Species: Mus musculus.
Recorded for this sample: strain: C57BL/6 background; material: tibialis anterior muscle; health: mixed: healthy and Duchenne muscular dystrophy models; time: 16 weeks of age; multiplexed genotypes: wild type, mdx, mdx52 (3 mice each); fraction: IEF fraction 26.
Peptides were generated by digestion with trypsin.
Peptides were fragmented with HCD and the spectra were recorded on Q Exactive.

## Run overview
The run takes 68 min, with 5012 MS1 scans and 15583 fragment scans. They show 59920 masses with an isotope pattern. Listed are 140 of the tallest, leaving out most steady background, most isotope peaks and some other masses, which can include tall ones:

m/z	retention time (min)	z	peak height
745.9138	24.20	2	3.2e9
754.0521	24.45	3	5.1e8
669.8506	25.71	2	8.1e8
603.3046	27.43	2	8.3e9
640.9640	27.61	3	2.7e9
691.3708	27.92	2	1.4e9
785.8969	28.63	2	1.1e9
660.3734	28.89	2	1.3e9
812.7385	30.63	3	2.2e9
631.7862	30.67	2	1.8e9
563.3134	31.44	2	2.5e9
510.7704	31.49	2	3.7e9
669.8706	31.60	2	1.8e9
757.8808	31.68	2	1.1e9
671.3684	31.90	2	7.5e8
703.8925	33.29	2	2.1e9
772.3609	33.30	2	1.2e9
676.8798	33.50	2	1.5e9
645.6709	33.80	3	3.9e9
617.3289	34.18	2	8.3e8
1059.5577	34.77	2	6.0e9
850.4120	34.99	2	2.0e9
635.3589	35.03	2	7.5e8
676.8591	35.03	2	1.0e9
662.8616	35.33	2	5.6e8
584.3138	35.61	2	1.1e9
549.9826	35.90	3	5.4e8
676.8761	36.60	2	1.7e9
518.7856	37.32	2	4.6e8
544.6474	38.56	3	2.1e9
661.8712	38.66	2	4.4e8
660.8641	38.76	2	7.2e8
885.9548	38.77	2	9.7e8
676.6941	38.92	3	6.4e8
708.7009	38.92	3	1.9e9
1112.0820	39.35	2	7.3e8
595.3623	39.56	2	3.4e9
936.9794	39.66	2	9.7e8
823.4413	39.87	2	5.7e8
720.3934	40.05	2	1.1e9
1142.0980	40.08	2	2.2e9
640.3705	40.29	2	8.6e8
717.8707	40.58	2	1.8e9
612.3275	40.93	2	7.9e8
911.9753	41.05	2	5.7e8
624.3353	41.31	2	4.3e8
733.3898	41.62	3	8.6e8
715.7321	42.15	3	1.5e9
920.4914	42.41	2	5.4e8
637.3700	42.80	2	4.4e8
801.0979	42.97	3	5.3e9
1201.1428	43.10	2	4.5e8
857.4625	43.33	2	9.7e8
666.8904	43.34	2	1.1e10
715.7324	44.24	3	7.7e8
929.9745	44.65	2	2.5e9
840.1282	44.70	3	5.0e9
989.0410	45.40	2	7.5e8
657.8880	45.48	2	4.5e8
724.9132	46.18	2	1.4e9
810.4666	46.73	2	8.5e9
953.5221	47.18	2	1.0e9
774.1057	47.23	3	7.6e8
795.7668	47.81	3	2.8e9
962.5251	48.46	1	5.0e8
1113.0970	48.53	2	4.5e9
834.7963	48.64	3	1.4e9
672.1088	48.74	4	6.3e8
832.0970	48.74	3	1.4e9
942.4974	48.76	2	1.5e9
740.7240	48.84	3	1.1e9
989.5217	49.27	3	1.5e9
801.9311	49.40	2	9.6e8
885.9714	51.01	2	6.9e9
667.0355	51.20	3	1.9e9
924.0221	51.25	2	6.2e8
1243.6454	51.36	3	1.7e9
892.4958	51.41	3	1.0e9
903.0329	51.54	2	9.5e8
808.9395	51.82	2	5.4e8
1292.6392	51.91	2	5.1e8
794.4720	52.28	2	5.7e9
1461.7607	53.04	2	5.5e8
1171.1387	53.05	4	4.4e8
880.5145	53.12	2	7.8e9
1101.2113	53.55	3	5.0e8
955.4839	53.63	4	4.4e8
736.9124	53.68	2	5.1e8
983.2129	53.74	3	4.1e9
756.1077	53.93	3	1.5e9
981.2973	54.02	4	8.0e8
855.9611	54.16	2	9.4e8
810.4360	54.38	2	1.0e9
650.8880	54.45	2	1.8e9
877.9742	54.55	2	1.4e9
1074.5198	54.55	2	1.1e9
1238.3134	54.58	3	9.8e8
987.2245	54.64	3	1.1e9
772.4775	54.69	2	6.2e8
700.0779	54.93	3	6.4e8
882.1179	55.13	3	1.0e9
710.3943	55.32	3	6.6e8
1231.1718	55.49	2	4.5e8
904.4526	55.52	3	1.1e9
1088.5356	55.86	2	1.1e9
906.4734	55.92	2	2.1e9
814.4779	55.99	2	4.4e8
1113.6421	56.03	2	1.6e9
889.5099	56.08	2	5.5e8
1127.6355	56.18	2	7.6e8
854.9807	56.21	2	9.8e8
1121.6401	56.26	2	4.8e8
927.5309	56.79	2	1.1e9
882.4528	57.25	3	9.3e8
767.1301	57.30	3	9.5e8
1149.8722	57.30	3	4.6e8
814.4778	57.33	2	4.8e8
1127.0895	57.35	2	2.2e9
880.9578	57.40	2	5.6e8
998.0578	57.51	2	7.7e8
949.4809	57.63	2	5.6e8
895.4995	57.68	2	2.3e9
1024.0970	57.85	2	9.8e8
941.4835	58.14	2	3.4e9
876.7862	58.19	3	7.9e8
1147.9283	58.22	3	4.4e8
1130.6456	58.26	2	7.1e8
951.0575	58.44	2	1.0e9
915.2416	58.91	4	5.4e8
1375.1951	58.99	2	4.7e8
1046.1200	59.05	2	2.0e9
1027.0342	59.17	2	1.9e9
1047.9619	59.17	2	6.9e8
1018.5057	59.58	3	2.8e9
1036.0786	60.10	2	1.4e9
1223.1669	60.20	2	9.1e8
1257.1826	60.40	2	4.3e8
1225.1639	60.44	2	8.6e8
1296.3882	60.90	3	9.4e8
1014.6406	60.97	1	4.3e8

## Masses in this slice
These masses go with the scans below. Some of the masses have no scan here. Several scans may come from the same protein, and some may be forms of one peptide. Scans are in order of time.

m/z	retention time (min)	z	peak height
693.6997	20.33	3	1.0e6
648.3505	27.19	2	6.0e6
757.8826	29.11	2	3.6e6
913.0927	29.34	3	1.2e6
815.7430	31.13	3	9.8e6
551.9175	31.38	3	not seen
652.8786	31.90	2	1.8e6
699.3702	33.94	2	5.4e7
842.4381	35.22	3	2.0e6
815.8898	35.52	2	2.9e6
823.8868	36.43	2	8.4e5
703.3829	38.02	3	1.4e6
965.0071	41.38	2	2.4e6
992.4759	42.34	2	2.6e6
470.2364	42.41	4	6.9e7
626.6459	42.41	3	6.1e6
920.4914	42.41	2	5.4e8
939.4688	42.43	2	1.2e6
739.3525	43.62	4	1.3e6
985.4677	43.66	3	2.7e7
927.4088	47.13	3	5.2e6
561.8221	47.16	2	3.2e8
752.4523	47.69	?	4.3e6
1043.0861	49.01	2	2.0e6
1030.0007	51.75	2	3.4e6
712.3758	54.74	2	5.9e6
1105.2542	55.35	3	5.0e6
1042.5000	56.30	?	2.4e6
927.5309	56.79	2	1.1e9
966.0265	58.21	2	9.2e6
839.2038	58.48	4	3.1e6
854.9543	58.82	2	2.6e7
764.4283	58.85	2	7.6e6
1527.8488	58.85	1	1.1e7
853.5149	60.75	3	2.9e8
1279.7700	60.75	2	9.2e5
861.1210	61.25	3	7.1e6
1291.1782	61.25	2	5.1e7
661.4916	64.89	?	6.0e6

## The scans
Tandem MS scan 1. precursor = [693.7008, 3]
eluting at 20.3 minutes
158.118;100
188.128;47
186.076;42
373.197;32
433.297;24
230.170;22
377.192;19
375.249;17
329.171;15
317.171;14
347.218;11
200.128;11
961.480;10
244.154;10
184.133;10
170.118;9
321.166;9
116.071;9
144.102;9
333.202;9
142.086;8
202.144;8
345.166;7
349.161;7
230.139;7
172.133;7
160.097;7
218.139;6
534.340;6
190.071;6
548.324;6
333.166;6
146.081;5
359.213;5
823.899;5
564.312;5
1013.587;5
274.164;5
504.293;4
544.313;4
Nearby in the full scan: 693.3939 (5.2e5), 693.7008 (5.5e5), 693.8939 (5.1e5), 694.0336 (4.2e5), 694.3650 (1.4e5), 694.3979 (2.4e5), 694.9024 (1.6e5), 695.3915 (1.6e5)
Interpreted peaks: 433.30: y2; 548.32: y3; 359.21: b1; 544.31: b5^2; 823.90: b10^2; 230.17: cleaved tag
Sequence: (+229.16)-EQNK(+229.16)EAEEDDGK(+229.16)
Est. probability: 90%
Other contenders: n/a
Protein: High mobility group nucleosome-binding domain-containing protein 5 (Hmgn5, Q9JL35)

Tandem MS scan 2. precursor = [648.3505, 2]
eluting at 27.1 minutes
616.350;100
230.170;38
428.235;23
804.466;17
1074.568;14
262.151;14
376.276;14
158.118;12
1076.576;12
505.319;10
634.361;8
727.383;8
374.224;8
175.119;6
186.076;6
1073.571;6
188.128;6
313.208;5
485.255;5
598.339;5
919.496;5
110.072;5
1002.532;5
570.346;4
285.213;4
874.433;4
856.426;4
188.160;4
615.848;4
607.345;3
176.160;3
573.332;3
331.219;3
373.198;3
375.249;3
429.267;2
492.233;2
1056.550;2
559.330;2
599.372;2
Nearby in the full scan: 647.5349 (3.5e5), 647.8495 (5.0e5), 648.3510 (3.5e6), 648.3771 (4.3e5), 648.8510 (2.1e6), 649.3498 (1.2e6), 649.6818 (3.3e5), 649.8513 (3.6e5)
Interpreted peaks: 376.28: y1; 505.32: y2; 634.36: y3; 374.22: y4^2; 804.47: y5; 919.50: y6; 492.23: b2; 616.35: y3-H2O; 428.24: b2-CH4SO; 485.26: b3-CH4SO; 598.34: b4-CH4SO; 727.38: b5-CH4SO; 856.43: b6-CH4SO; 230.17: cleaved tag
Sequence: (+229.16)-M(+15.99)DGIEEK(+229.16)
Est. probability: 99%
Other contenders: n/a
Protein: FAS-associated death domain protein (Fadd, Q61160)

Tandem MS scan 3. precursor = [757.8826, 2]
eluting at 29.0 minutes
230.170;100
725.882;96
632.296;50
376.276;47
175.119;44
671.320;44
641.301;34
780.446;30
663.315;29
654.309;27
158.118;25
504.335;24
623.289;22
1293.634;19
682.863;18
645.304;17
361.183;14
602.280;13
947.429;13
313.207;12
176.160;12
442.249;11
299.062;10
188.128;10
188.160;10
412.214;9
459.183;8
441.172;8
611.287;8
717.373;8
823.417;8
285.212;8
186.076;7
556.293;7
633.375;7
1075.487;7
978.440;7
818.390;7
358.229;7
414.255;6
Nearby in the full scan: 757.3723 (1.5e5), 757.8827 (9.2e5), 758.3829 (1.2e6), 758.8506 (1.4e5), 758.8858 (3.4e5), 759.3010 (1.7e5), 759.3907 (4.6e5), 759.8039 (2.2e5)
Interpreted peaks: 376.28: y1; 504.34: y2; 633.38: y3; 780.45: y4; 442.25: b2-CH4SO; 556.29: b3-CH4SO; 602.28: b3-H2O; 671.32: b4-CH4SO; 818.39: b5-CH4SO; 947.43: b6-CH4SO; 1075.49: b7-CH4SO; 725.88: precursor-CH4SO^2; 230.17: cleaved tag
Sequence: (+229.16)-M(+15.99)ENDFEQK(+229.16)
Est. probability: 90%
Other contenders: n/a
Protein: Protein diaphanous homolog 1 (Diaph1, O08808)

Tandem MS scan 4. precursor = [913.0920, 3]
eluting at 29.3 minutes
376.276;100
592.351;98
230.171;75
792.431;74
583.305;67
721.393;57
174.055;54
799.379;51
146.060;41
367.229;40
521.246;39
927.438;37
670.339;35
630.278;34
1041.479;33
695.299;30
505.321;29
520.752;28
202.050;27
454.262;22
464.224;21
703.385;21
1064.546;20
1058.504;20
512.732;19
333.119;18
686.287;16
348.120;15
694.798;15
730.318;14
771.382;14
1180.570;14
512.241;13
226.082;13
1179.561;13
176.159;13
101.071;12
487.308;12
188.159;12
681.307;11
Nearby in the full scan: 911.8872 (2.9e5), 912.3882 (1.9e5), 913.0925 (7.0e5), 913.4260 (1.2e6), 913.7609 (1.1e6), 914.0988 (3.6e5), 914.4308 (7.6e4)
Interpreted peaks: 376.28: y1; 505.32: y2; 592.35: y3; 721.39: y4; 792.43: y5; 1064.55: y8; 1179.56: y9; 367.23: b1; 454.26: b2; 583.31: b3; 670.34: b4; 799.38: b5; 927.44: b6; 464.22: b6^2; 1041.48: b7; 521.25: b7^2; 630.28: b8^2; 694.80: b9^2; 730.32: b10^2; 487.31: y2-H2O; 703.39: y4-H2O; 512.24: b7-H2O^2; 512.73: b7-NH3^2; 686.29: b9-NH3^2; 771.38: a5; 333.12: int NW(+31.99); 348.12: int W(+31.99)E; 101.07: imm(Q); 230.17: cleaved tag; 1180.57: y9 iso1
Sequence: (+229.16)-HSESEQNW(+31.99)EAVDGSQAESEK(+229.16)
Est. probability: 90%
Other contenders: n/a
Protein: Cation-independent mannose-6-phosphate receptor (Igf2r, Q07113)

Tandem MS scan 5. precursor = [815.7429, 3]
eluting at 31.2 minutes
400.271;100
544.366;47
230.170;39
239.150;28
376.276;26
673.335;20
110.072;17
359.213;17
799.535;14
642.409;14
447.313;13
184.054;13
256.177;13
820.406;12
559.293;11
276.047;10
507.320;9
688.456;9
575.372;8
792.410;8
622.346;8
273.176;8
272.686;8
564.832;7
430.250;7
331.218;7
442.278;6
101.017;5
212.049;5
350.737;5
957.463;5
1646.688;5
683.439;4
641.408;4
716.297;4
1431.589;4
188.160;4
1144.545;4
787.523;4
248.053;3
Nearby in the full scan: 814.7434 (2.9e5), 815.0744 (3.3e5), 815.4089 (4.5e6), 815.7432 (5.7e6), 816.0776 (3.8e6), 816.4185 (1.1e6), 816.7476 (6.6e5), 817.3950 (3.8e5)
Interpreted peaks: 376.28: y1; 447.31: y2; 544.37: y3; 272.69: y3^2; 350.74: y4^2; 799.54: y5; 400.27: y5^2; 507.32: y7^2; 564.83: y8^2; 622.35: y9^2; 359.21: b1; 430.25: b2; 559.29: b3; 673.34: b4; 820.41: b5; 957.46: b6; 1431.59: b10; 716.30: b10^2; 683.44: y4-NH3; 331.22: a1; 792.41: a5; 256.18: int VR; 110.07: imm(H); 230.17: cleaved tag
Sequence: (+229.16)-EAENFHEDDDVDVRPAK(+229.16) at M+1
Est. probability: 99%
Other contenders: n/a
Protein: Nexilin (Nexn, Q7TPW1)

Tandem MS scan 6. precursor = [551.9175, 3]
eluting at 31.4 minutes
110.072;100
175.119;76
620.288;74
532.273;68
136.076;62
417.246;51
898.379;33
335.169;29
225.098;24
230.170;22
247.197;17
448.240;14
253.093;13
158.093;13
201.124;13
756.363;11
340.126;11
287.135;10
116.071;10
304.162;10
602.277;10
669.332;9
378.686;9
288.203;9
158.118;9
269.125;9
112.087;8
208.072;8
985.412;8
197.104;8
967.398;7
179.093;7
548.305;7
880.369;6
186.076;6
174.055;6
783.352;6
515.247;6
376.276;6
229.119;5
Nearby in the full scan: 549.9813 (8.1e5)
Interpreted peaks: 175.12: y1; 304.16: y2; 417.25: y3; 532.27: y4; 669.33: y5; 335.17: y5^2; 756.36: y6; 378.69: y6^2; 448.24: b1; 620.29: b3; 783.35: b4; 898.38: b5; 985.41: b6; 158.09: y1-NH3; 287.14: y2-NH3; 515.25: y4-NH3; 602.28: b3-H2O; 880.37: b5-H2O; 967.40: b6-H2O; 197.10: int SH-CO; 201.12: int DI-CO; 225.10: int SH; 229.12: int DI; 253.09: int HD; 340.13: int DSH; 110.07: imm(H); 112.09: imm(R-NH3); 136.08: imm(Y); 230.17: cleaved tag
Sequence: (+229.16)-W(+31.99)GDYDSHDIER
Est. probability: 90%
Other contenders: n/a
Protein: Pre-mRNA-processing-splicing factor 8 (Prpf8, Q99PV0)

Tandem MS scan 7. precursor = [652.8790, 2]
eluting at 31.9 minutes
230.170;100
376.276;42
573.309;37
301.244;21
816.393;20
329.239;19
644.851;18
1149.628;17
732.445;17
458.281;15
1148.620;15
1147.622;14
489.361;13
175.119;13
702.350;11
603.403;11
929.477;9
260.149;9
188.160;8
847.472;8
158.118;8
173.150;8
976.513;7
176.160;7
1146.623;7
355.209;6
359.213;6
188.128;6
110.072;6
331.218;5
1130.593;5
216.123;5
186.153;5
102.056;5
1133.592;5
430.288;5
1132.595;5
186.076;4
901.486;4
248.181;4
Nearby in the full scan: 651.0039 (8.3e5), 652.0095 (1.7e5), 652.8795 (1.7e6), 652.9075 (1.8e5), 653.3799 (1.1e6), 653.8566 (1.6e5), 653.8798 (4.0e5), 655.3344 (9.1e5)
Interpreted peaks: 376.28: y1; 489.36: y2; 603.40: y3; 847.47: y5; 359.21: b1; 458.28: b2; 702.35: b4; 816.39: b5; 929.48: b6; 331.22: a1; 430.29: a2; 901.49: a6; 102.06: imm(E); 230.17: cleaved tag
Sequence: (+229.16)-EVEDNLK(+229.16)
Est. probability: 50%
Other contenders: (+229.16)-EVDENLK(+229.16), 30%
Protein: Kinetochore protein Nuf2 (Nuf2, Q99P69), if the peptide is right

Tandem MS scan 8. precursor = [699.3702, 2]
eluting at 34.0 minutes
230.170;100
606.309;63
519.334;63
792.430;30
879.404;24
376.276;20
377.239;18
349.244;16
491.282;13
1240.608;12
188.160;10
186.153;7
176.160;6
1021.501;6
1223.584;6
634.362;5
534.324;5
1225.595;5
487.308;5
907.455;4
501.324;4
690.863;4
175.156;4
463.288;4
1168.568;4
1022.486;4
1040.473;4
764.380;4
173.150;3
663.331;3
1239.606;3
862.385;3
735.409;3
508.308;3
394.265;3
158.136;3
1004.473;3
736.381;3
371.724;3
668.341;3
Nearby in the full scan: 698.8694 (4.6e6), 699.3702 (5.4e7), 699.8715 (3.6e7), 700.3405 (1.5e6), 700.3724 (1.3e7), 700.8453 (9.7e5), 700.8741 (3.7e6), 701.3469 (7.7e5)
Interpreted peaks: 376.28: y1; 519.33: y2; 634.36: y3; 735.41: y4; 792.43: y5; 907.46: y6; 1021.50: y7; 377.24: b1; 491.28: b2; 606.31: b3; 663.33: b4; 764.38: b5; 879.40: b6; 501.32: y2-H2O; 1004.47: y7-NH3; 862.39: b6-NH3; 349.24: a1; 463.29: a2; 736.38: a5; 690.86: precursor-NH3^2; 230.17: cleaved tag
Sequence: (+229.16)-FNDGTDE(+14.02)K(+229.16)
Est. probability: 90%
Other contenders: n/a
Protein: ATP synthase F(1) complex subunit alpha, mitochondrial (Atp5f1a, Q03265)

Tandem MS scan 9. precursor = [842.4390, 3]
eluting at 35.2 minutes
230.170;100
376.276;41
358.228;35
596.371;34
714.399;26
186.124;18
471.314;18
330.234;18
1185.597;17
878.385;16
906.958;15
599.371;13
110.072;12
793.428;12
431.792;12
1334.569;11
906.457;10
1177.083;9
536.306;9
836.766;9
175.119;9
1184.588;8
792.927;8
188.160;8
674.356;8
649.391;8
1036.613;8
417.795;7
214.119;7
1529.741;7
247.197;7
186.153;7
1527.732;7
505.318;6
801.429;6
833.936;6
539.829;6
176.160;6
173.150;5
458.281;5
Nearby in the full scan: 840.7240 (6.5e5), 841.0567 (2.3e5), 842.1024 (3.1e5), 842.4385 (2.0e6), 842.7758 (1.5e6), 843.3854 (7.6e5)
Interpreted peaks: 376.28: y1; 505.32: y2; 431.79: y3^2; 539.83: y5^2; 596.37: y6^2; 906.46: y11^2; 358.23: b1; 471.31: b2; 599.37: b3; 714.40: b4; 801.43: b5; 1334.57: b9; 330.23: a1; 836.77: precursor-NH3^3; 230.17: cleaved tag; 906.96: y11^2 iso1
Sequence: (+229.16)-QLQDSC(+57.02)EEDLSEK(+229.16)EK(+229.16)
Est. probability: 99%
Other contenders: n/a
Protein: Coiled-coil domain-containing protein 85C (Ccdc85c, E9Q6B2)

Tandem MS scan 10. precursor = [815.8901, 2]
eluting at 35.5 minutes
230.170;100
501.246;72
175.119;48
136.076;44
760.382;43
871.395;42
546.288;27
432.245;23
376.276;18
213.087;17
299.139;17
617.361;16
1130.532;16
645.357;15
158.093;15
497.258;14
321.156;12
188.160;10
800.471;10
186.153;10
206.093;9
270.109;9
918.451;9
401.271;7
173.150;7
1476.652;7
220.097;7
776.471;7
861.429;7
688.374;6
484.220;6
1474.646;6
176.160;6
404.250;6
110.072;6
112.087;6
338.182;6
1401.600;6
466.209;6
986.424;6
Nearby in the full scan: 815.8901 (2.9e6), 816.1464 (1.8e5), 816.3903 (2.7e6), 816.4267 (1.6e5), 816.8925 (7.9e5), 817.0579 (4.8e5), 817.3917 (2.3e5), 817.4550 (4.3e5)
Interpreted peaks: 175.12: y1; 338.18: y2; 501.25: y3; 871.40: y7; 986.42: y8; 432.25: b1; 546.29: b2; 645.36: b3; 760.38: b4; 861.43: b5; 918.45: b6; 1130.53: b8; 158.09: y1-NH3; 321.16: y2-NH3; 484.22: y3-NH3; 404.25: a1; 617.36: a3; 213.09: int PD; 270.11: int GPD; 112.09: imm(R-NH3); 136.08: imm(Y); 230.17: cleaved tag
Sequence: (+229.16)-W(+15.99)NVDTGPDYYR
Est. probability: 90%
Other contenders: n/a
Protein: Dual specificity phosphatase 29 (Dusp29, Q8BK84)

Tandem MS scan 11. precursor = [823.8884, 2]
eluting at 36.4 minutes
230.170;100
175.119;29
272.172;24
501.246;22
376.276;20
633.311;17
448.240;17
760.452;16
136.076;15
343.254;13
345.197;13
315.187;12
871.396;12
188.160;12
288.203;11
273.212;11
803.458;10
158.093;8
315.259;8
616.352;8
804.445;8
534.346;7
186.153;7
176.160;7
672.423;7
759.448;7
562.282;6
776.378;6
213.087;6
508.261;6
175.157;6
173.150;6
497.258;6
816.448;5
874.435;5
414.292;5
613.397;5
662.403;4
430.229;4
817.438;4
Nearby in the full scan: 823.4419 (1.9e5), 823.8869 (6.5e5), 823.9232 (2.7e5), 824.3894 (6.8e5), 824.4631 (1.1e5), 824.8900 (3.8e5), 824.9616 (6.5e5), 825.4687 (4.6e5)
Relative to scan 10, the neutral mass is about 16.00 Da heavier. Shared peaks include that scan's y1, y3 and y7. Shifted by that mass: scan 10's b1 to 448.24, b2 to 562.28, b4 to 776.38.
Interpreted peaks: 175.12: y1; 501.25: y3; 871.40: y7; 448.24: b1; 562.28: b2; 776.38: b4; 158.09: y1-NH3; 136.08: imm(Y); 230.17: cleaved tag
Sequence: (+229.16)-W(+31.99)NVDTGPDYYR
Est. probability: 90%
Other contenders: n/a
Protein: Dual specificity phosphatase 29 (Dusp29, Q8BK84)

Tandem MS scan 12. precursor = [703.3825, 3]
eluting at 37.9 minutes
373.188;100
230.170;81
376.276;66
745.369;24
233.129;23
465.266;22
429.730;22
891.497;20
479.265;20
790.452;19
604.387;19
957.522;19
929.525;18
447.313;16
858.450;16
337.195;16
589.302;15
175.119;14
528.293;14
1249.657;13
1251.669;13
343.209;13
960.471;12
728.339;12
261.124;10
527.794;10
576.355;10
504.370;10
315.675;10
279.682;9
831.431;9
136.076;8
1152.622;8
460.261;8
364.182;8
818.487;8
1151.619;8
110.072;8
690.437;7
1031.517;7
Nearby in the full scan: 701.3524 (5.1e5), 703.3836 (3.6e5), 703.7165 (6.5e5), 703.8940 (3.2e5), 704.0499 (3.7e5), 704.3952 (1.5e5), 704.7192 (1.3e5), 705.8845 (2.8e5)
Interpreted peaks: 376.28: y1; 604.39: y2; 790.45: y4; 891.50: y5; 1151.62: y7; 315.68: b3^2; 745.37: b4; 373.19: b4^2; 858.45: b5; 429.73: b5^2; 957.52: b6; 479.27: b6^2; 527.79: b7^2; 728.34: b4-NH3; 364.18: b4-H2O^2; 929.53: a6; 233.13: int PY-CO; 261.12: int PY; 136.08: imm(Y); 230.17: cleaved tag; 1152.62: y7 iso1
Sequence: (+229.16)-ERDDLVPYTGEK(+100.02)K(+229.16)
Est. probability: 90%
Other contenders: n/a
Protein: Tropomodulin-4 (Tmod4, Q9JLH8)

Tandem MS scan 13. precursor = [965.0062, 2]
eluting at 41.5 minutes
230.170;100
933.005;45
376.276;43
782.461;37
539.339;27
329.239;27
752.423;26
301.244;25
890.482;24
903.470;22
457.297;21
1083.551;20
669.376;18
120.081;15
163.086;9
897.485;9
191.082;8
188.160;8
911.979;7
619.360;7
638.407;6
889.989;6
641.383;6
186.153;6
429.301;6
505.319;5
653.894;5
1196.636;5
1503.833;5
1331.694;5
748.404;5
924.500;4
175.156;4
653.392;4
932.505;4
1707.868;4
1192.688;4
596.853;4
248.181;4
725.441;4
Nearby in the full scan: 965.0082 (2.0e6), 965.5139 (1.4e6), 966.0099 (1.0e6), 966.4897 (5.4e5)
Interpreted peaks: 376.28: y1; 539.34: y2; 638.41: y3; 725.44: y4; 782.46: y5; 897.49: y6; 1083.55: y8; 1196.64: y9; 329.24: b1; 457.30: b2; 669.38: b4-CH4SO; 301.24: a1; 429.30: a2; 933.01: precursor-CH4SO^2; 230.17: cleaved tag
Sequence: (+229.16)-VQM(+15.99)ELGEDGSVYK(+229.16)
Est. probability: 99%
Other contenders: n/a
Protein: Ral guanine nucleotide dissociation stimulator-like 2 (Rgl2, Q61193)

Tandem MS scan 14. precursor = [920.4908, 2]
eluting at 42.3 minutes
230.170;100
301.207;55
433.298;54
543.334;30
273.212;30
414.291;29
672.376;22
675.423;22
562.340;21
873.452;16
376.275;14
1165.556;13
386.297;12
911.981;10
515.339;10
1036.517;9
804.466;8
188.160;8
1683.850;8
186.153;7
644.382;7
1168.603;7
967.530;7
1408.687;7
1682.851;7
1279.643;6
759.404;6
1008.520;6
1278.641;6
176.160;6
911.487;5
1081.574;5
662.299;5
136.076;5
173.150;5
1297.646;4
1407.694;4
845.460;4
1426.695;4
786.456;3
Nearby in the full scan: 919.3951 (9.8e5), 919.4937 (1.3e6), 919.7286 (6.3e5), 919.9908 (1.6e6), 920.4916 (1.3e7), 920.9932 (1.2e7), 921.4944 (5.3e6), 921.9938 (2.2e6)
Interpreted peaks: 376.28: y1; 433.30: y2; 562.34: y3; 675.42: y4; 804.47: y5; 967.53: y6; 1081.57: y7; 1168.60: y8; 1297.65: y9; 1426.70: y10; 301.21: b1; 414.29: b2; 543.33: b3; 672.38: b4; 759.40: b5; 873.45: b6; 1036.52: b7; 1165.56: b8; 1278.64: b9; 1407.69: b10; 786.46: y5-H2O; 1279.64: y9-H2O; 1408.69: y10-H2O; 273.21: a1; 386.30: a2; 515.34: a3; 644.38: a4; 845.46: a6; 1008.52: a7; 911.49: precursor-H2O^2; 911.98: precursor-NH3^2; 136.08: imm(Y); 230.17: cleaved tag
Sequence: (+229.16)-ALEESNYELEGK(+229.16)
Est. probability: 99%
Other contenders: n/a
Protein: Keratin, type I cytoskeletal 10 (KRT10, P13645, Homo sapiens) (or a close relative), a common contaminant

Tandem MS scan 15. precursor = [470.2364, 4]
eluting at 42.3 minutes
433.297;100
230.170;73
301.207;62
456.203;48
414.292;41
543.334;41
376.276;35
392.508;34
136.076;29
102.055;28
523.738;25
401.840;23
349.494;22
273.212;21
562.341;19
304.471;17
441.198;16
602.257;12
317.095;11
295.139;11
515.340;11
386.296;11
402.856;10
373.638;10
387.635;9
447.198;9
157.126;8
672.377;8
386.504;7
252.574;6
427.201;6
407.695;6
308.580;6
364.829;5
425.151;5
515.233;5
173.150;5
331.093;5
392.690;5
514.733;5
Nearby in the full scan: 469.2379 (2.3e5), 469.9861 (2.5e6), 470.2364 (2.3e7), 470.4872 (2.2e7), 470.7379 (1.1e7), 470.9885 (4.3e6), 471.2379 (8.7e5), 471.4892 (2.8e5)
Relative to scan 14, the neutral mass is about 37.95 Da heavier. The peaks in common include scan 14's b1, b2, b3, b4, y1, y2 and y3.
Interpreted peaks: 376.28: y1; 433.30: y2; 562.34: y3; 301.21: b1; 414.29: b2; 543.33: b3; 672.38: b4; 273.21: a1; 386.30: a2; 515.34: a3; 102.06: imm(E); 136.08: imm(Y); 230.17: cleaved tag
Sequence: (+229.16)-ALEESNYELEGK(+229.16) with a calcium ion in place of two protons (+37.947 Da) (unlocalised)
Est. probability: 90%
Other contenders: n/a
Protein: Keratin, type I cytoskeletal 10 (KRT10, P13645, Homo sapiens) (or a close relative), a common contaminant

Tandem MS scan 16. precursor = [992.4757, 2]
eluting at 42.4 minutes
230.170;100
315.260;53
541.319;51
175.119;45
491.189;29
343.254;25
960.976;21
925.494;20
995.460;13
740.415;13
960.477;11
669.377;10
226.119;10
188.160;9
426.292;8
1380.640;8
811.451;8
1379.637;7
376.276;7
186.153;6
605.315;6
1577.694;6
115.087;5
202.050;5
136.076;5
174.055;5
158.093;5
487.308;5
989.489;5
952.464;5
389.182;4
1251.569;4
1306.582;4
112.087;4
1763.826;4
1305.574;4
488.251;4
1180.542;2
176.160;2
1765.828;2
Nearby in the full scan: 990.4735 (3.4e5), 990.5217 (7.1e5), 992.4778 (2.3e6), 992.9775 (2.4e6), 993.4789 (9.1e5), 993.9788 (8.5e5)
Interpreted peaks: 175.12: y1; 995.46: y7; 1180.54: y9; 1251.57: y10; 1379.64: y11; 343.25: b1; 605.32: b3; 989.49: b7; 158.09: y1-NH3; 491.19: y3-NH3; 1577.69: y13-CH4SO; 426.29: b2-CH4SO; 541.32: b3-CH4SO; 669.38: b4-CH4SO; 740.42: b5-CH4SO; 811.45: b6-CH4SO; 925.49: b7-CH4SO; 315.26: a1; 960.48: precursor-CH4SO^2; 389.18: int PQY; 488.25: int PQYV; 112.09: imm(R-NH3); 136.08: imm(Y); 230.17: cleaved tag; 960.98: precursor-CH4SO^2 iso1; 1380.64: y11 iso1
Sequence: (+229.16)-IM(+15.99)DQAANPQYVW(+31.99)DR
Est. probability: 40%
Other contenders: n/a
Protein: CLIP-associating protein 1 (Clasp1, Q80TV8), if the peptide is right

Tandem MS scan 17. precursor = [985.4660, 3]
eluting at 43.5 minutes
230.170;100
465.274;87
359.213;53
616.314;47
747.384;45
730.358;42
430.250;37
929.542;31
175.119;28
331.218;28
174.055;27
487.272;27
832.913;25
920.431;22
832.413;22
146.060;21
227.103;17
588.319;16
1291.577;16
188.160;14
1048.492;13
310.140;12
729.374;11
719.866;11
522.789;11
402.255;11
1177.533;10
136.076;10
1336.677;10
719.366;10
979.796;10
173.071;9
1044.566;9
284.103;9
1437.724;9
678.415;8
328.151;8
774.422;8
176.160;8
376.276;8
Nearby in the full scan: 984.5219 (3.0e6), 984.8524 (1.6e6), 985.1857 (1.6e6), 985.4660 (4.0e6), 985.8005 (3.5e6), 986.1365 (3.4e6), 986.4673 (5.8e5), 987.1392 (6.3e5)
Interpreted peaks: 175.12: y1; 929.54: y5; 465.27: y5^2; 1044.57: y6; 522.79: y6^2; 1336.68: y8; 1437.72: y9; 719.37: y9^2; 832.41: y11^2; 359.21: b1; 430.25: b2; 487.27: b3; 616.31: b4; 730.36: b5; 920.43: b6; 1048.49: b7; 1177.53: b8; 1291.58: b9; 678.42: y3-NH3; 331.22: a1; 402.26: a2; 588.32: a4; 979.80: precursor-NH3^3; 227.10: int PE; 310.14: int PET-H2O; 328.15: int PET; 136.08: imm(Y); 230.17: cleaved tag; 719.87: y9^2 iso1; 832.91: y11^2 iso1
Sequence: (+229.16)-EAGENW(+3.99)QENPETYEDSFYK(+229.16)R
Est. probability: 90%
Other contenders: n/a
Protein: Voltage-dependent calcium channel subunit alpha-2/delta-1 (Cacna2d1, O08532)

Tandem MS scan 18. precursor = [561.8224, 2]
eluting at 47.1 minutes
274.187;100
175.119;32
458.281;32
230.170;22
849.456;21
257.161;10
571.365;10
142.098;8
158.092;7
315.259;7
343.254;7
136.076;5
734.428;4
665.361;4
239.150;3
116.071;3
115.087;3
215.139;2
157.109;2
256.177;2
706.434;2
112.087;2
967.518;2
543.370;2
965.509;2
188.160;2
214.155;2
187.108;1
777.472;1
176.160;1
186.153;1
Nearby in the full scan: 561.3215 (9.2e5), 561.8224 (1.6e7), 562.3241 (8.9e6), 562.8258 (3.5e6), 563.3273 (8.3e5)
Interpreted peaks: 175.12: y1; 274.19: y2; 665.36: y5; 343.25: b1; 458.28: b2; 571.37: b3; 734.43: b4; 849.46: b5; 157.11: y1-H2O; 158.09: y1-NH3; 256.18: y2-H2O; 257.16: y2-NH3; 315.26: a1; 543.37: a3; 706.43: a4; 112.09: imm(R-NH3); 136.08: imm(Y); 230.17: cleaved tag
Sequence: (+229.16)-IDLYDVR
Est. probability: 99%
Other contenders: n/a
Protein: Voltage-dependent calcium channel subunit alpha-2/delta-1 (Cacna2d1, O08532) (or a close relative)

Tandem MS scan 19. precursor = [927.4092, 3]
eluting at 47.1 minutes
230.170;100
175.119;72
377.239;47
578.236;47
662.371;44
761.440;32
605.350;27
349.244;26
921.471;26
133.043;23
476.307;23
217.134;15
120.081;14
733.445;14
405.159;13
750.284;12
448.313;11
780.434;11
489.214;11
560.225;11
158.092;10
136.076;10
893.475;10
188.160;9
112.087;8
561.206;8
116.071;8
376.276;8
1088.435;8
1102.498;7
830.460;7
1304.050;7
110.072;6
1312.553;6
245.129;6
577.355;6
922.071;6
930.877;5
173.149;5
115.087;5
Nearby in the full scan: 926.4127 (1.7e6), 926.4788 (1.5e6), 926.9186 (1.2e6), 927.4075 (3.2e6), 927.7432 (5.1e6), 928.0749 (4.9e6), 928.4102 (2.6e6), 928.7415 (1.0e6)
Interpreted peaks: 175.12: y1; 578.24: y4; 750.28: y6; 489.21: y8^2; 1088.44: y18^2; 377.24: b1; 476.31: b2; 605.35: b3; 662.37: b4; 761.44: b5; 921.47: b6; 158.09: y1-NH3; 560.23: y4-H2O; 561.21: y4-NH3; 349.24: a1; 448.31: a2; 577.36: a3; 733.45: a5; 893.48: a6; 217.13: int PF-CO; 245.13: int PF; 405.16: int C(+57.02)PF; 112.09: imm(R-NH3); 120.08: imm(F); 133.04: imm(C(cam)); 136.08: imm(Y); 230.17: cleaved tag
Sequence: (+229.16)-FVEGVC(+57.02)PFC(+57.02)GYEEARGDQC(+57.02)DR
Est. probability: 99%
Other contenders: n/a
Protein: Methionine--tRNA ligase, cytoplasmic (Mars1, Q68FL6)

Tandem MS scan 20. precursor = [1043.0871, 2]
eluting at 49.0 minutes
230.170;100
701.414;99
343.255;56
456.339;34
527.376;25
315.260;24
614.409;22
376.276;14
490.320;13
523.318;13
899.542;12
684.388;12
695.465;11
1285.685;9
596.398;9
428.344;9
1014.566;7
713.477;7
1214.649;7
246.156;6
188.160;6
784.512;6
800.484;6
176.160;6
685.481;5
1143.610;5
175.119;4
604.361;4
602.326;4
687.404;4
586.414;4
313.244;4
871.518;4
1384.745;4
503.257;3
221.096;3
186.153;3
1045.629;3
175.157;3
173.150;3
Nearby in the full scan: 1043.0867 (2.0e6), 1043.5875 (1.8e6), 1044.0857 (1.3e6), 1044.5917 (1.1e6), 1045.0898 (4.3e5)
Interpreted peaks: 376.28: y1; 490.32: y2; 604.36: y3; 701.41: y4; 800.48: y5; 871.52: y6; 343.26: b1; 456.34: b2; 527.38: b3; 614.41: b4; 713.48: b5; 784.51: b6; 899.54: b7; 1014.57: b8; 1143.61: b9; 1214.65: b10; 1285.69: b11; 1384.75: b12; 684.39: y4-NH3; 596.40: b4-H2O; 695.47: b5-H2O; 315.26: a1; 428.34: a2; 586.41: a4; 685.48: a5; 230.17: cleaved tag
Sequence: (+229.16)-LIASVADDEAAVPNNK(+229.16)
Est. probability: 99%
Other contenders: n/a
Protein: L-lactate dehydrogenase B chain (Ldhb, P16125)

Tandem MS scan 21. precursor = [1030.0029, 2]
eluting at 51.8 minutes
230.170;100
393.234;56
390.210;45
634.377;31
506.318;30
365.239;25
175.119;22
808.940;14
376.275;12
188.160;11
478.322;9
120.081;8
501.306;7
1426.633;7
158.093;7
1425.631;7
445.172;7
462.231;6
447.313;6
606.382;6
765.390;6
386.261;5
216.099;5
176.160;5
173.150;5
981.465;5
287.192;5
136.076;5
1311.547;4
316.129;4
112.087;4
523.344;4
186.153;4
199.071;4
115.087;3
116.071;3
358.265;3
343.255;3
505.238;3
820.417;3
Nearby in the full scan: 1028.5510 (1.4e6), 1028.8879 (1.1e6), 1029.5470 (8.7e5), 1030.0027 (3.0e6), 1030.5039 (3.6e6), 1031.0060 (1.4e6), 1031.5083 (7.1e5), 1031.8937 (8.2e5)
Interpreted peaks: 175.12: y1; 390.21: y3; 505.24: y4; 765.39: y6; 981.47: y8; 1425.63: y11; 393.23: b1; 506.32: b2; 634.38: b3; 158.09: y1-NH3; 1311.55: y10-NH3; 365.24: a1; 478.32: a2; 606.38: a3; 216.10: int SQ; 316.13: int PW(+31.99); 445.17: int PW(+31.99)E; 112.09: imm(R-NH3); 120.08: imm(F); 136.08: imm(Y); 230.17: cleaved tag; 1426.63: y11 iso1
Sequence: (+229.16)-YIQPW(+31.99)ESEFIDSQR
Est. probability: 85%
Other contenders: n/a
Protein: Pre-mRNA-processing-splicing factor 8 (Prpf8, Q99PV0)

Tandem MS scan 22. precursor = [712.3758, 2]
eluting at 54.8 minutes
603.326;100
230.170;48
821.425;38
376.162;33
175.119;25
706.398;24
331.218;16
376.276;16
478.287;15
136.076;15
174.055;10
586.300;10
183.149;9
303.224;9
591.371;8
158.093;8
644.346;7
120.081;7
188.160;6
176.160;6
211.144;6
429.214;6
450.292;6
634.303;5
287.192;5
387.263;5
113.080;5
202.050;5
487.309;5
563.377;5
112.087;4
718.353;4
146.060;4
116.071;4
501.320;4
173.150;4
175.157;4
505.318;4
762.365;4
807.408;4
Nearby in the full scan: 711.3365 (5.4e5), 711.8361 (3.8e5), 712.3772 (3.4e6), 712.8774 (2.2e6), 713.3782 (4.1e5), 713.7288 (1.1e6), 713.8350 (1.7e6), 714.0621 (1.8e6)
Interpreted peaks: 175.12: y1; 603.33: y4; 718.35: y5; 331.22: b1; 478.29: b2; 591.37: b3; 706.40: b4; 821.43: b5; 158.09: y1-NH3; 376.16: y2-NH3; 586.30: y4-NH3; 303.22: a1; 450.29: a2; 563.38: a3; 183.15: int PI-CO; 211.14: int PI; 429.21: int PIW(+31.99); 112.09: imm(R-NH3); 120.08: imm(F); 230.17: cleaved tag
Sequence: (+229.16)-TFLDDPIW(+31.99)R
Est. probability: 90%
Other contenders: n/a
Protein: Cytoplasmic FMR1-interacting protein 1 (Cyfip1, Q7TMB8)

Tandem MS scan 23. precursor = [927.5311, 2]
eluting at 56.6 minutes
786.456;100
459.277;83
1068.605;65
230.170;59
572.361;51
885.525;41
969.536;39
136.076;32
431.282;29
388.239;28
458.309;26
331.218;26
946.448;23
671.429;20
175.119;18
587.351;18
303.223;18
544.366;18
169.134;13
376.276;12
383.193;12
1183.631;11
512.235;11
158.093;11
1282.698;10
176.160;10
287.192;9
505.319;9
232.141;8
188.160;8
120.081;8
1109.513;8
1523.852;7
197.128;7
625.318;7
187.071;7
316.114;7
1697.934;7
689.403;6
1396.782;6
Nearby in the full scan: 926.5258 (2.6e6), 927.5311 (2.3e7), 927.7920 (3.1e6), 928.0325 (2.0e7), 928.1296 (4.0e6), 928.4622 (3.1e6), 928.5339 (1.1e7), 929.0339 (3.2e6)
Interpreted peaks: 175.12: y1; 232.14: y2; 458.31: y4; 587.35: y5; 969.54: y9; 1068.61: y10; 1183.63: y11; 1282.70: y12; 1523.85: y15; 331.22: b1; 388.24: b2; 459.28: b3; 572.36: b4; 671.43: b5; 786.46: b6; 885.53: b7; 158.09: y1-NH3; 303.22: a1; 431.28: a3; 544.37: a4; 169.13: int VP-CO; 187.07: int GE; 197.13: int VP; 316.11: int GEE; 383.19: int PVGE; 512.24: int PVGEE; 625.32: int PVGEEL; 230.17: cleaved tag
Sequence: (+229.16)-TGAIVDVPVGEELLGR
Est. probability: 99%
Other contenders: n/a
Protein: ATP synthase F(1) complex subunit alpha, mitochondrial (Atp5f1a, Q03265)

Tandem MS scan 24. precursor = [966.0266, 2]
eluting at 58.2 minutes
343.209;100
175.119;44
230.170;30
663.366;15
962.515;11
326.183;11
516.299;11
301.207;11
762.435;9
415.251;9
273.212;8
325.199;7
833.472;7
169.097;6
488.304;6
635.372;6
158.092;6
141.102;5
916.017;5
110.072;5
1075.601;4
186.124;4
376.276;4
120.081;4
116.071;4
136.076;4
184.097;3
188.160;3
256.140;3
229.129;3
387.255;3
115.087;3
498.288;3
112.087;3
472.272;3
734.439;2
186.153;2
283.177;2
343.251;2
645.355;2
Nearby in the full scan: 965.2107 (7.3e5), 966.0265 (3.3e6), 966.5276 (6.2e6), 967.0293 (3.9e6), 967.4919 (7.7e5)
Interpreted peaks: 175.12: y1; 343.21: y3; 301.21: b1; 415.25: b2; 516.30: b3; 663.37: b4; 762.44: b5; 833.47: b6; 962.52: b7; 1075.60: b8; 158.09: y1-NH3; 229.13: y2-NH3; 325.20: y3-H2O; 326.18: y3-NH3; 498.29: b3-H2O; 645.36: b4-H2O; 273.21: a1; 387.26: a2; 488.30: a3; 635.37: a4; 734.44: a5; 141.10: int PA-CO; 169.10: int PA; 112.09: imm(R-NH3); 120.08: imm(F); 230.17: cleaved tag
Sequence: (+229.16)-ANTFVAELK(+100.02)GLDPAR
Est. probability: 90%
Other contenders: n/a
Protein: Malate dehydrogenase, mitochondrial (Mdh2, P08249)

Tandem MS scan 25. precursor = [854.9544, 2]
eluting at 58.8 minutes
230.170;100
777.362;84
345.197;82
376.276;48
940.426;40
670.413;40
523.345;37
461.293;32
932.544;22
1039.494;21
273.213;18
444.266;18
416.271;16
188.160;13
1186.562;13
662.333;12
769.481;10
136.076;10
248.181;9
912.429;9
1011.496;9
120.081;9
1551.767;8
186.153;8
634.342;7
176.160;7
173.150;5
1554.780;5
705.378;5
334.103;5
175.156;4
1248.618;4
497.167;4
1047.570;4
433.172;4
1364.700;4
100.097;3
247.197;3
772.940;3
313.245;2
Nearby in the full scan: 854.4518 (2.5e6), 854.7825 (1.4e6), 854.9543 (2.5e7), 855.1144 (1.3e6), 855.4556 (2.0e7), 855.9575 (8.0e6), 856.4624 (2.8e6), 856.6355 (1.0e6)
Interpreted peaks: 376.28: y1; 523.35: y2; 670.41: y3; 769.48: y4; 932.54: y5; 1047.57: y6; 1364.70: y8; 345.20: b1; 444.27: b2; 662.33: b3; 777.36: b4; 940.43: b5; 1039.49: b6; 1186.56: b7; 1248.62: y7-NH3; 416.27: a2; 634.34: a3; 912.43: a5; 1011.50: a6; 334.10: int W(+31.99)D; 433.17: int VW(+31.99)D; 497.17: int W(+31.99)DY; 120.08: imm(F); 136.08: imm(Y); 230.17: cleaved tag
Sequence: (+229.16)-DVW(+31.99)DYVFFK(+229.16)
Est. probability: 90%
Other contenders: n/a
Protein: Leucine--tRNA ligase, cytoplasmic (Lars1, Q8BMJ2)

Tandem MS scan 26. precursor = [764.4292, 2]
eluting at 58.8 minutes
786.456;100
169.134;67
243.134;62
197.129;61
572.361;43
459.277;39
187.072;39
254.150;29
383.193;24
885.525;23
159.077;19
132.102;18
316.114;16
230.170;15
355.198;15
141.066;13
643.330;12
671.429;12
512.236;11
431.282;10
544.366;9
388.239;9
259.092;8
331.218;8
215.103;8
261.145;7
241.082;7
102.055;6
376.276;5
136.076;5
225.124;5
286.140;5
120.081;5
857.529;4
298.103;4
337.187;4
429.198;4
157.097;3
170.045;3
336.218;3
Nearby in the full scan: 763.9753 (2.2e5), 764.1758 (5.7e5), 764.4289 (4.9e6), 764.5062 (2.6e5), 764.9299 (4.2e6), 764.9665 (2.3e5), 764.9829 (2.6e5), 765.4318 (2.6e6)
Compared with scan 23, the neutral mass is about 326.20 Da lighter. The peaks in common include that scan's b1, b2, b3, b4, b5, b6 and b7. Shifted by that mass: scan 23's y4 to 132.10 (y1 here), y5 to 261.15 (y2 here), y9 to 643.33 (y6 here).
Interpreted peaks: 132.10: y1; 261.15: y2; 643.33: y6; 331.22: b1; 388.24: b2; 459.28: b3; 572.36: b4; 671.43: b5; 786.46: b6; 885.53: b7; 243.13: y2-H2O; 429.20: y4-H2O; 431.28: a3; 544.37: a4; 857.53: a7; 157.10: int VG; 159.08: int GE-CO; 169.13: int VP-CO; 187.07: int GE; 197.13: int VP; 215.10: int VD; 241.08: int EE-H2O; 254.15: int PVG; 259.09: int EE; 286.14: int VGE; 298.10: int GEE-H2O; 316.11: int GEE; 383.19: int PVGE; 512.24: int PVGEE; 102.06: imm(E); 230.17: cleaved tag
Sequence: (+229.16)-TGAIVDVPVGEEL
Est. probability: 99%
Other contenders: n/a
Protein: ATP synthase F(1) complex subunit alpha, mitochondrial (Atp5f1a, Q03265)

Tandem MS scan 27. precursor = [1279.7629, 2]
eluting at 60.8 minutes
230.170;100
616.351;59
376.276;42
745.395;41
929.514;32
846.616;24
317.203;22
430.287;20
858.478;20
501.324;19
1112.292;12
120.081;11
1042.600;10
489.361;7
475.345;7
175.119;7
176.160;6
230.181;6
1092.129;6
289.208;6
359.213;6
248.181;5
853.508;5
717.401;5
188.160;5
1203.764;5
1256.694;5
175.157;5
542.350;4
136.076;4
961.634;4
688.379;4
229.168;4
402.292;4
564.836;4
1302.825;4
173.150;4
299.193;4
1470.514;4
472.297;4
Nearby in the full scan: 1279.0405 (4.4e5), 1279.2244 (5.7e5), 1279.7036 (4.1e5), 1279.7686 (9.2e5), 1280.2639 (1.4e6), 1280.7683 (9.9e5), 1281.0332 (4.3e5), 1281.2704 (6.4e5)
Interpreted peaks: 376.28: y1; 489.36: y2; 846.62: y3; 1203.76: y6; 317.20: b1; 430.29: b2; 501.32: b3; 616.35: b4; 745.40: b5; 858.48: b6; 929.51: b7; 1042.60: b8; 1256.69: b10; 1092.13: b16^2; 289.21: a1; 402.29: a2; 717.40: a5; 230.17: cleaved tag
Sequence: (+229.16)-SLADELALVDVLEDK(+229.16)LK(+229.16)
Est. probability: 99%
Other contenders: n/a
Protein: L-lactate dehydrogenase B chain (Ldhb, P16125)

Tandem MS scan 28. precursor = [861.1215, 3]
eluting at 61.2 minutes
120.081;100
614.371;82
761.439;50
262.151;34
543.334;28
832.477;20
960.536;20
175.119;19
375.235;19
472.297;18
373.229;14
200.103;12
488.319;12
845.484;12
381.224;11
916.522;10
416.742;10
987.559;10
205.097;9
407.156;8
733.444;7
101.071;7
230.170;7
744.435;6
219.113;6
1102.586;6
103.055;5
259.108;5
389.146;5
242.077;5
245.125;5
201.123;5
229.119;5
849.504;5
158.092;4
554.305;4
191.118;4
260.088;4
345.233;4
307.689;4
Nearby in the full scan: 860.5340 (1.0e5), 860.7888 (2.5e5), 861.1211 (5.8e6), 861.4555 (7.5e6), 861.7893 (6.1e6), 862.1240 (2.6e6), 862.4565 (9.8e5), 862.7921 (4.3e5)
Interpreted peaks: 175.12: y1; 262.15: y2; 375.24: y3; 488.32: y4; 744.44: y6; 845.48: y7; 916.52: y8; 987.56: y9; 1102.59: y10; 373.23: b1; 472.30: b2; 543.33: b3; 614.37: b4; 761.44: b5; 832.48: b6; 960.54: b7; 158.09: y1-NH3; 245.13: y2-NH3; 345.23: a1; 733.44: a5; 191.12: int AF-CO; 200.10: int AQ; 201.12: int LS; 205.10: int FG; 219.11: int AF; 229.12: int DL; 242.08: int GSD-H2O; 260.09: int GSD; 407.16: int FGSD; 101.07: imm(Q); 120.08: imm(F); 230.17: cleaved tag
Sequence: (+229.16)-E(+14.02)VAAFAQFGSDLDAATQQLLSR
Est. probability: 90%
Other contenders: n/a
Protein: ATP synthase F(1) complex subunit alpha, mitochondrial (Atp5f1a, Q03265)

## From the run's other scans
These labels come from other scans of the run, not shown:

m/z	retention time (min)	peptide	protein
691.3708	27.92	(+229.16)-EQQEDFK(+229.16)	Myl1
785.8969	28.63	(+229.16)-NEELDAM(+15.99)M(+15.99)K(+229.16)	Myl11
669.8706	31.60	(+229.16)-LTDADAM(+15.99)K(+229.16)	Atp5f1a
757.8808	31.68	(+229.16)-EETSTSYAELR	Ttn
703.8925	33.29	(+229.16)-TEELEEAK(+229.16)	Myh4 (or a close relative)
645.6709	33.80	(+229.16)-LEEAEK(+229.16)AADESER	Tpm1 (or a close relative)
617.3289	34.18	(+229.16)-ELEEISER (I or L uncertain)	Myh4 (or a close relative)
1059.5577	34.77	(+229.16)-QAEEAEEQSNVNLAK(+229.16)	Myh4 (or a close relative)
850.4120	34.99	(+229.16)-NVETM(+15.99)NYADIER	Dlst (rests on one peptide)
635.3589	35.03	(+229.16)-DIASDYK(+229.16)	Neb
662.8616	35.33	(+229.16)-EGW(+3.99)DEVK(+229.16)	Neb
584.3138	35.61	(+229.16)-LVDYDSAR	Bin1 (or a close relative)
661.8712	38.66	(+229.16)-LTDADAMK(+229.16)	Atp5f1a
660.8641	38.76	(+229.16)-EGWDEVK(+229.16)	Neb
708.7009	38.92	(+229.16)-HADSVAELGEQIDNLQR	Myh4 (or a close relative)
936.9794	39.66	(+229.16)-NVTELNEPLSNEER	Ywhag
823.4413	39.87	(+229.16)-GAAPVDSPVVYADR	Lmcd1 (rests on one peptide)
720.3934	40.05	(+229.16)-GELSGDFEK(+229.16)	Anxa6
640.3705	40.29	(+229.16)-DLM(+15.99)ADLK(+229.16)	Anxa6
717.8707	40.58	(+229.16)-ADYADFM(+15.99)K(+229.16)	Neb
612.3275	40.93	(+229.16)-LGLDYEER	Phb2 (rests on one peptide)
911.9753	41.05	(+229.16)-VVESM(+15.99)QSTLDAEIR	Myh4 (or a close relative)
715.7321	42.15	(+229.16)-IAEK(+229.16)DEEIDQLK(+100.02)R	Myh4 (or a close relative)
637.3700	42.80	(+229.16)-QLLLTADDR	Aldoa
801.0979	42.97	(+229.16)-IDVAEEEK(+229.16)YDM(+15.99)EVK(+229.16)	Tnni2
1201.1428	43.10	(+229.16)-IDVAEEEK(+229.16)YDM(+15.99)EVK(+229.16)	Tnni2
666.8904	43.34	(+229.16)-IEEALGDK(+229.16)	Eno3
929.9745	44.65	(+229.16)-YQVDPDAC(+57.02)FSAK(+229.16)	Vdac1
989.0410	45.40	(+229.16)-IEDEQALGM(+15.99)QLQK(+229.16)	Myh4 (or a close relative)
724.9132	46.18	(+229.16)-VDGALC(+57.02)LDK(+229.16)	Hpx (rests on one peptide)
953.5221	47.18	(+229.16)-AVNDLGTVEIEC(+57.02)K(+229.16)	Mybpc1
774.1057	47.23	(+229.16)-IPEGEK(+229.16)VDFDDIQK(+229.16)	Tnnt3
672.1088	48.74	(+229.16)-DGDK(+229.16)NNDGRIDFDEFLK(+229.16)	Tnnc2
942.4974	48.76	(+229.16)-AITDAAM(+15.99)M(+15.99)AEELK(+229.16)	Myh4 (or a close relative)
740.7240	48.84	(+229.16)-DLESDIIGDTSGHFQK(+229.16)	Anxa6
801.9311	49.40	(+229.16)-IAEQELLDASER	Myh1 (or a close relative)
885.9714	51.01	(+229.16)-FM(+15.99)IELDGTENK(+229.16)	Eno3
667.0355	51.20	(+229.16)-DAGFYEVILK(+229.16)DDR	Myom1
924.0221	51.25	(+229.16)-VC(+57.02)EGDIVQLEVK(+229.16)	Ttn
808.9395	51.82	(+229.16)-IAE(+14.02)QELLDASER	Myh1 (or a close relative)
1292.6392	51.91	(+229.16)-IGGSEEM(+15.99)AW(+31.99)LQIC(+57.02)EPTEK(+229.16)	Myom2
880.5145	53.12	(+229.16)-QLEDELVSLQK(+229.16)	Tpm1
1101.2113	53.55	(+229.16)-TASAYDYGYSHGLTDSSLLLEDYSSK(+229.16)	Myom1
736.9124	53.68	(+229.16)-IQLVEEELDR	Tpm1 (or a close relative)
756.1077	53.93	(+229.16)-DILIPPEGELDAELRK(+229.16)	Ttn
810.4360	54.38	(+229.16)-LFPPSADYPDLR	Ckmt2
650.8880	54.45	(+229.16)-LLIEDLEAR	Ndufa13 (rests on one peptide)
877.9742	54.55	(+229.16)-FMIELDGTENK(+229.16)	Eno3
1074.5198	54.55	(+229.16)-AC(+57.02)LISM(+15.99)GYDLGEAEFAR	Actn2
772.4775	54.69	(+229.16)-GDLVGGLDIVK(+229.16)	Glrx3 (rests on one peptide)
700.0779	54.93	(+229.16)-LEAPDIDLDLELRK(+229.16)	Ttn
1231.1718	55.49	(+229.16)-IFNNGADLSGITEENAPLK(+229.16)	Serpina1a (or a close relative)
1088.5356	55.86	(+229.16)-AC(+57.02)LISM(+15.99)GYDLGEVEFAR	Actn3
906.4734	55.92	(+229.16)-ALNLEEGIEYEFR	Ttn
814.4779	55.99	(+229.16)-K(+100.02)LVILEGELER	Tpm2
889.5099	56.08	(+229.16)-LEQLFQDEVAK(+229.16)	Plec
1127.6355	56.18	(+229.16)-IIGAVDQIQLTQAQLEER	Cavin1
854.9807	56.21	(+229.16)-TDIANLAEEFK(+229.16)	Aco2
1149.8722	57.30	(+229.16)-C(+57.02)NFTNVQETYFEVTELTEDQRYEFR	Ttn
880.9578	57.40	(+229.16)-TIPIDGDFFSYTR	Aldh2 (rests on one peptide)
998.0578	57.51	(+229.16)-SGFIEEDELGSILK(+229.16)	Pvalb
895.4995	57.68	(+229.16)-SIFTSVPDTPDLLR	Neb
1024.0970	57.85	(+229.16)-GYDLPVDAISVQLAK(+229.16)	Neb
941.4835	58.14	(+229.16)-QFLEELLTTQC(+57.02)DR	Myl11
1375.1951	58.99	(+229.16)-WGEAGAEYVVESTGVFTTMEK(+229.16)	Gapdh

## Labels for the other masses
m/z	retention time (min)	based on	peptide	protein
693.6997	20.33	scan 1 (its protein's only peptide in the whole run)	(+229.16)-EQNK(+229.16)EAEEDDGK(+229.16)	Hmgn5 (rests on one peptide)
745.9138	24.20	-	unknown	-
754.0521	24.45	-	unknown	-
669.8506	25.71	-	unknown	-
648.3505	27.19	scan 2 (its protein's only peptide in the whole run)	(+229.16)-M(+15.99)DGIEEK(+229.16)	Fadd (rests on one peptide)
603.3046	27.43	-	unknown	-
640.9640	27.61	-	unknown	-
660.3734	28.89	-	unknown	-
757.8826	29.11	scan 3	(+229.16)-M(+15.99)ENDFEQK(+229.16)	Diaph1
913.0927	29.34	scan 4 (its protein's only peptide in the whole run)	(+229.16)-HSESEQNW(+31.99)EAVDGSQAESEK(+229.16)	Igf2r (rests on one peptide)
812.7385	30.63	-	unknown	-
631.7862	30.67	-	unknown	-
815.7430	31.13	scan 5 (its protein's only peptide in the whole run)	(+229.16)-EAENFHEDDDVDVRPAK(+229.16) at M+1	Nexn (rests on one peptide)
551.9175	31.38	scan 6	(+229.16)-W(+31.99)GDYDSHDIER	Prpf8
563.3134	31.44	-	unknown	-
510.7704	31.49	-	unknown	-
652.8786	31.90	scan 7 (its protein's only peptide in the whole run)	(+229.16)-EVEDNLK(+229.16) (only a guess)	Nuf2, if the peptide is right (rests on one peptide)
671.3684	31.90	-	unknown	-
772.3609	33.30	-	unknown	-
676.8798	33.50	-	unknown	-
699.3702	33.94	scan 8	(+229.16)-FNDGTDE(+14.02)K(+229.16)	Atp5f1a
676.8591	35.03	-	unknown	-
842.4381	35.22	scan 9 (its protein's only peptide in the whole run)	(+229.16)-QLQDSC(+57.02)EEDLSEK(+229.16)EK(+229.16)	Ccdc85c (rests on one peptide)
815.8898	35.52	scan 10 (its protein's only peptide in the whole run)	(+229.16)-W(+15.99)NVDTGPDYYR	Dusp29 (rests on one peptide)
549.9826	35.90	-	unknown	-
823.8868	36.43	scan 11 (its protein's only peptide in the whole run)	(+229.16)-W(+31.99)NVDTGPDYYR	Dusp29 (rests on one peptide)
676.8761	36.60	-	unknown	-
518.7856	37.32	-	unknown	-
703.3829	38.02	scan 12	(+229.16)-ERDDLVPYTGEK(+100.02)K(+229.16)	Tmod4
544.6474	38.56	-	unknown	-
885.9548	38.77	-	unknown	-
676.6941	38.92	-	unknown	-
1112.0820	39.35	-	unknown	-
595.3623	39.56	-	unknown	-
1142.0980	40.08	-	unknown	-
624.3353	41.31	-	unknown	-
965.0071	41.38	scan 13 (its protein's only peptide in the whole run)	(+229.16)-VQM(+15.99)ELGEDGSVYK(+229.16)	Rgl2 (rests on one peptide)
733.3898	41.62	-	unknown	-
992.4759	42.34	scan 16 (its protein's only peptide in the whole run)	(+229.16)-IM(+15.99)DQAANPQYVW(+31.99)DR (only a guess)	Clasp1, if the peptide is right (rests on one peptide)
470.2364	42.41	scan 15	(+229.16)-ALEESNYELEGK(+229.16) + a calcium ion in place of two protons (+37.947 Da) (site open)	KRT10 of Homo sapiens (or a close relative), a contaminant
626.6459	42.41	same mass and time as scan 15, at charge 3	(+229.16)-ALEESNYELEGK(+229.16) plus a calcium ion in place of two protons (+37.947 Da), site not determined	KRT10 of Homo sapiens (or a close relative), a contaminant
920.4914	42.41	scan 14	(+229.16)-ALEESNYELEGK(+229.16)	KRT10 of Homo sapiens (or a close relative), a contaminant
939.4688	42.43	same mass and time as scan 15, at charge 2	(+229.16)-ALEESNYELEGK(+229.16) and a calcium ion in place of two protons (+37.947 Da), position not fixed by the fragments	KRT10 of Homo sapiens (or a close relative), a contaminant
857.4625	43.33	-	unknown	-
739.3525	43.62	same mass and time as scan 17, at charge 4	(+229.16)-EAGENW(+3.99)QENPETYEDSFYK(+229.16)R	Cacna2d1
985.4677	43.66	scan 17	(+229.16)-EAGENW(+3.99)QENPETYEDSFYK(+229.16)R	Cacna2d1
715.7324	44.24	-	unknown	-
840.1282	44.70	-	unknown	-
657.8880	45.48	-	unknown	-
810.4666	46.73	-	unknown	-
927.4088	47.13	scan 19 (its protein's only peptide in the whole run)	(+229.16)-FVEGVC(+57.02)PFC(+57.02)GYEEARGDQC(+57.02)DR	Mars1 (rests on one peptide)
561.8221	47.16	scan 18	(+229.16)-IDLYDVR	Cacna2d1 (or a close relative)
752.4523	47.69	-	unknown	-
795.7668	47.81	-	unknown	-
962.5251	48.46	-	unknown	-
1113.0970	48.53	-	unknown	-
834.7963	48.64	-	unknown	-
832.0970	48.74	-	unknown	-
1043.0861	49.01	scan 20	(+229.16)-LIASVADDEAAVPNNK(+229.16)	Ldhb
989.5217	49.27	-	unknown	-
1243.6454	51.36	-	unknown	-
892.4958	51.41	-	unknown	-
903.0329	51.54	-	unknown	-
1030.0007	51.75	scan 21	(+229.16)-YIQPW(+31.99)ESEFIDSQR	Prpf8
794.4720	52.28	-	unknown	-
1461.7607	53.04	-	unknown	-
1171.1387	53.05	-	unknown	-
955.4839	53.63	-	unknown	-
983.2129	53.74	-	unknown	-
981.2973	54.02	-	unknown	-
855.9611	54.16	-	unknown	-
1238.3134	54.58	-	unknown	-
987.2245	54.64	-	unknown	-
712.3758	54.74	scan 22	(+229.16)-TFLDDPIW(+31.99)R	Cyfip1
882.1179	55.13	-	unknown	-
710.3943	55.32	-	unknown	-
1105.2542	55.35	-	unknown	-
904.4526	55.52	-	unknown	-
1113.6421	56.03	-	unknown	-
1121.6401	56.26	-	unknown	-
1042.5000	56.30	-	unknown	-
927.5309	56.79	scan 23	(+229.16)-TGAIVDVPVGEELLGR	Atp5f1a
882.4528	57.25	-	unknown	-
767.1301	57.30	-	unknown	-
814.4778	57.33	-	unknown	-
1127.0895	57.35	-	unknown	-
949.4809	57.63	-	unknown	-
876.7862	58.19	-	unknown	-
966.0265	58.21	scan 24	(+229.16)-ANTFVAELK(+100.02)GLDPAR	Mdh2
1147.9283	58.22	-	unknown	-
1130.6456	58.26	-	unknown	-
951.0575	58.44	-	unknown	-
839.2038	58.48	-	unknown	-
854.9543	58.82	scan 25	(+229.16)-DVW(+31.99)DYVFFK(+229.16)	Lars1
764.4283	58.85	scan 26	(+229.16)-TGAIVDVPVGEEL	Atp5f1a
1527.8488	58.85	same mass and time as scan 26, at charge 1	(+229.16)-TGAIVDVPVGEEL	Atp5f1a
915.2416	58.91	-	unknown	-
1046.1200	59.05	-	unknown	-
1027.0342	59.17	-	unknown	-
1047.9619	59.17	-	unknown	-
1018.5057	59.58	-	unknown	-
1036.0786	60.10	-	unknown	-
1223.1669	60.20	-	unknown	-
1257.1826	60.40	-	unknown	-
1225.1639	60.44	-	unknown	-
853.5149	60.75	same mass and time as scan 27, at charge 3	(+229.16)-SLADELALVDVLEDK(+229.16)LK(+229.16)	Ldhb
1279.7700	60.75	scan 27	(+229.16)-SLADELALVDVLEDK(+229.16)LK(+229.16)	Ldhb
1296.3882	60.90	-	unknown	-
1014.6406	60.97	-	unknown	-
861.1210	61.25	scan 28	(+229.16)-E(+14.02)VAAFAQFGSDLDAATQQLLSR	Atp5f1a
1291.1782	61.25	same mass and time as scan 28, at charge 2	(+229.16)-E(+14.02)VAAFAQFGSDLDAATQQLLSR	Atp5f1a
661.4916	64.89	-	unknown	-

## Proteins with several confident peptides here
- Scans 6 and 21: 2 peptides of Pre-mRNA-processing-splicing factor 8 (Prpf8, Q99PV0). These scans cover residues 1371-1384 and 1668-1678 of its 2335 residues.
- Scans 8, 23, 26 and 28: 4 peptides of ATP synthase F(1) complex subunit alpha, mitochondrial (Atp5f1a, Q03265). These scans cover residues 134-149, 232-239 and 442-463 of its 553 residues.
- Scans 17 and 18: 2 peptides of Voltage-dependent calcium channel subunit alpha-2/delta-1 (Cacna2d1, O08532). These scans cover residues 233-239 and 747-766 of its 1103 residues. 1 of the peptides could also come from a close relative.
- Scans 20 and 27: 2 peptides of L-lactate dehydrogenase B chain (Ldhb, P16125). These scans cover residues 8-23 and 44-60 of its 334 residues.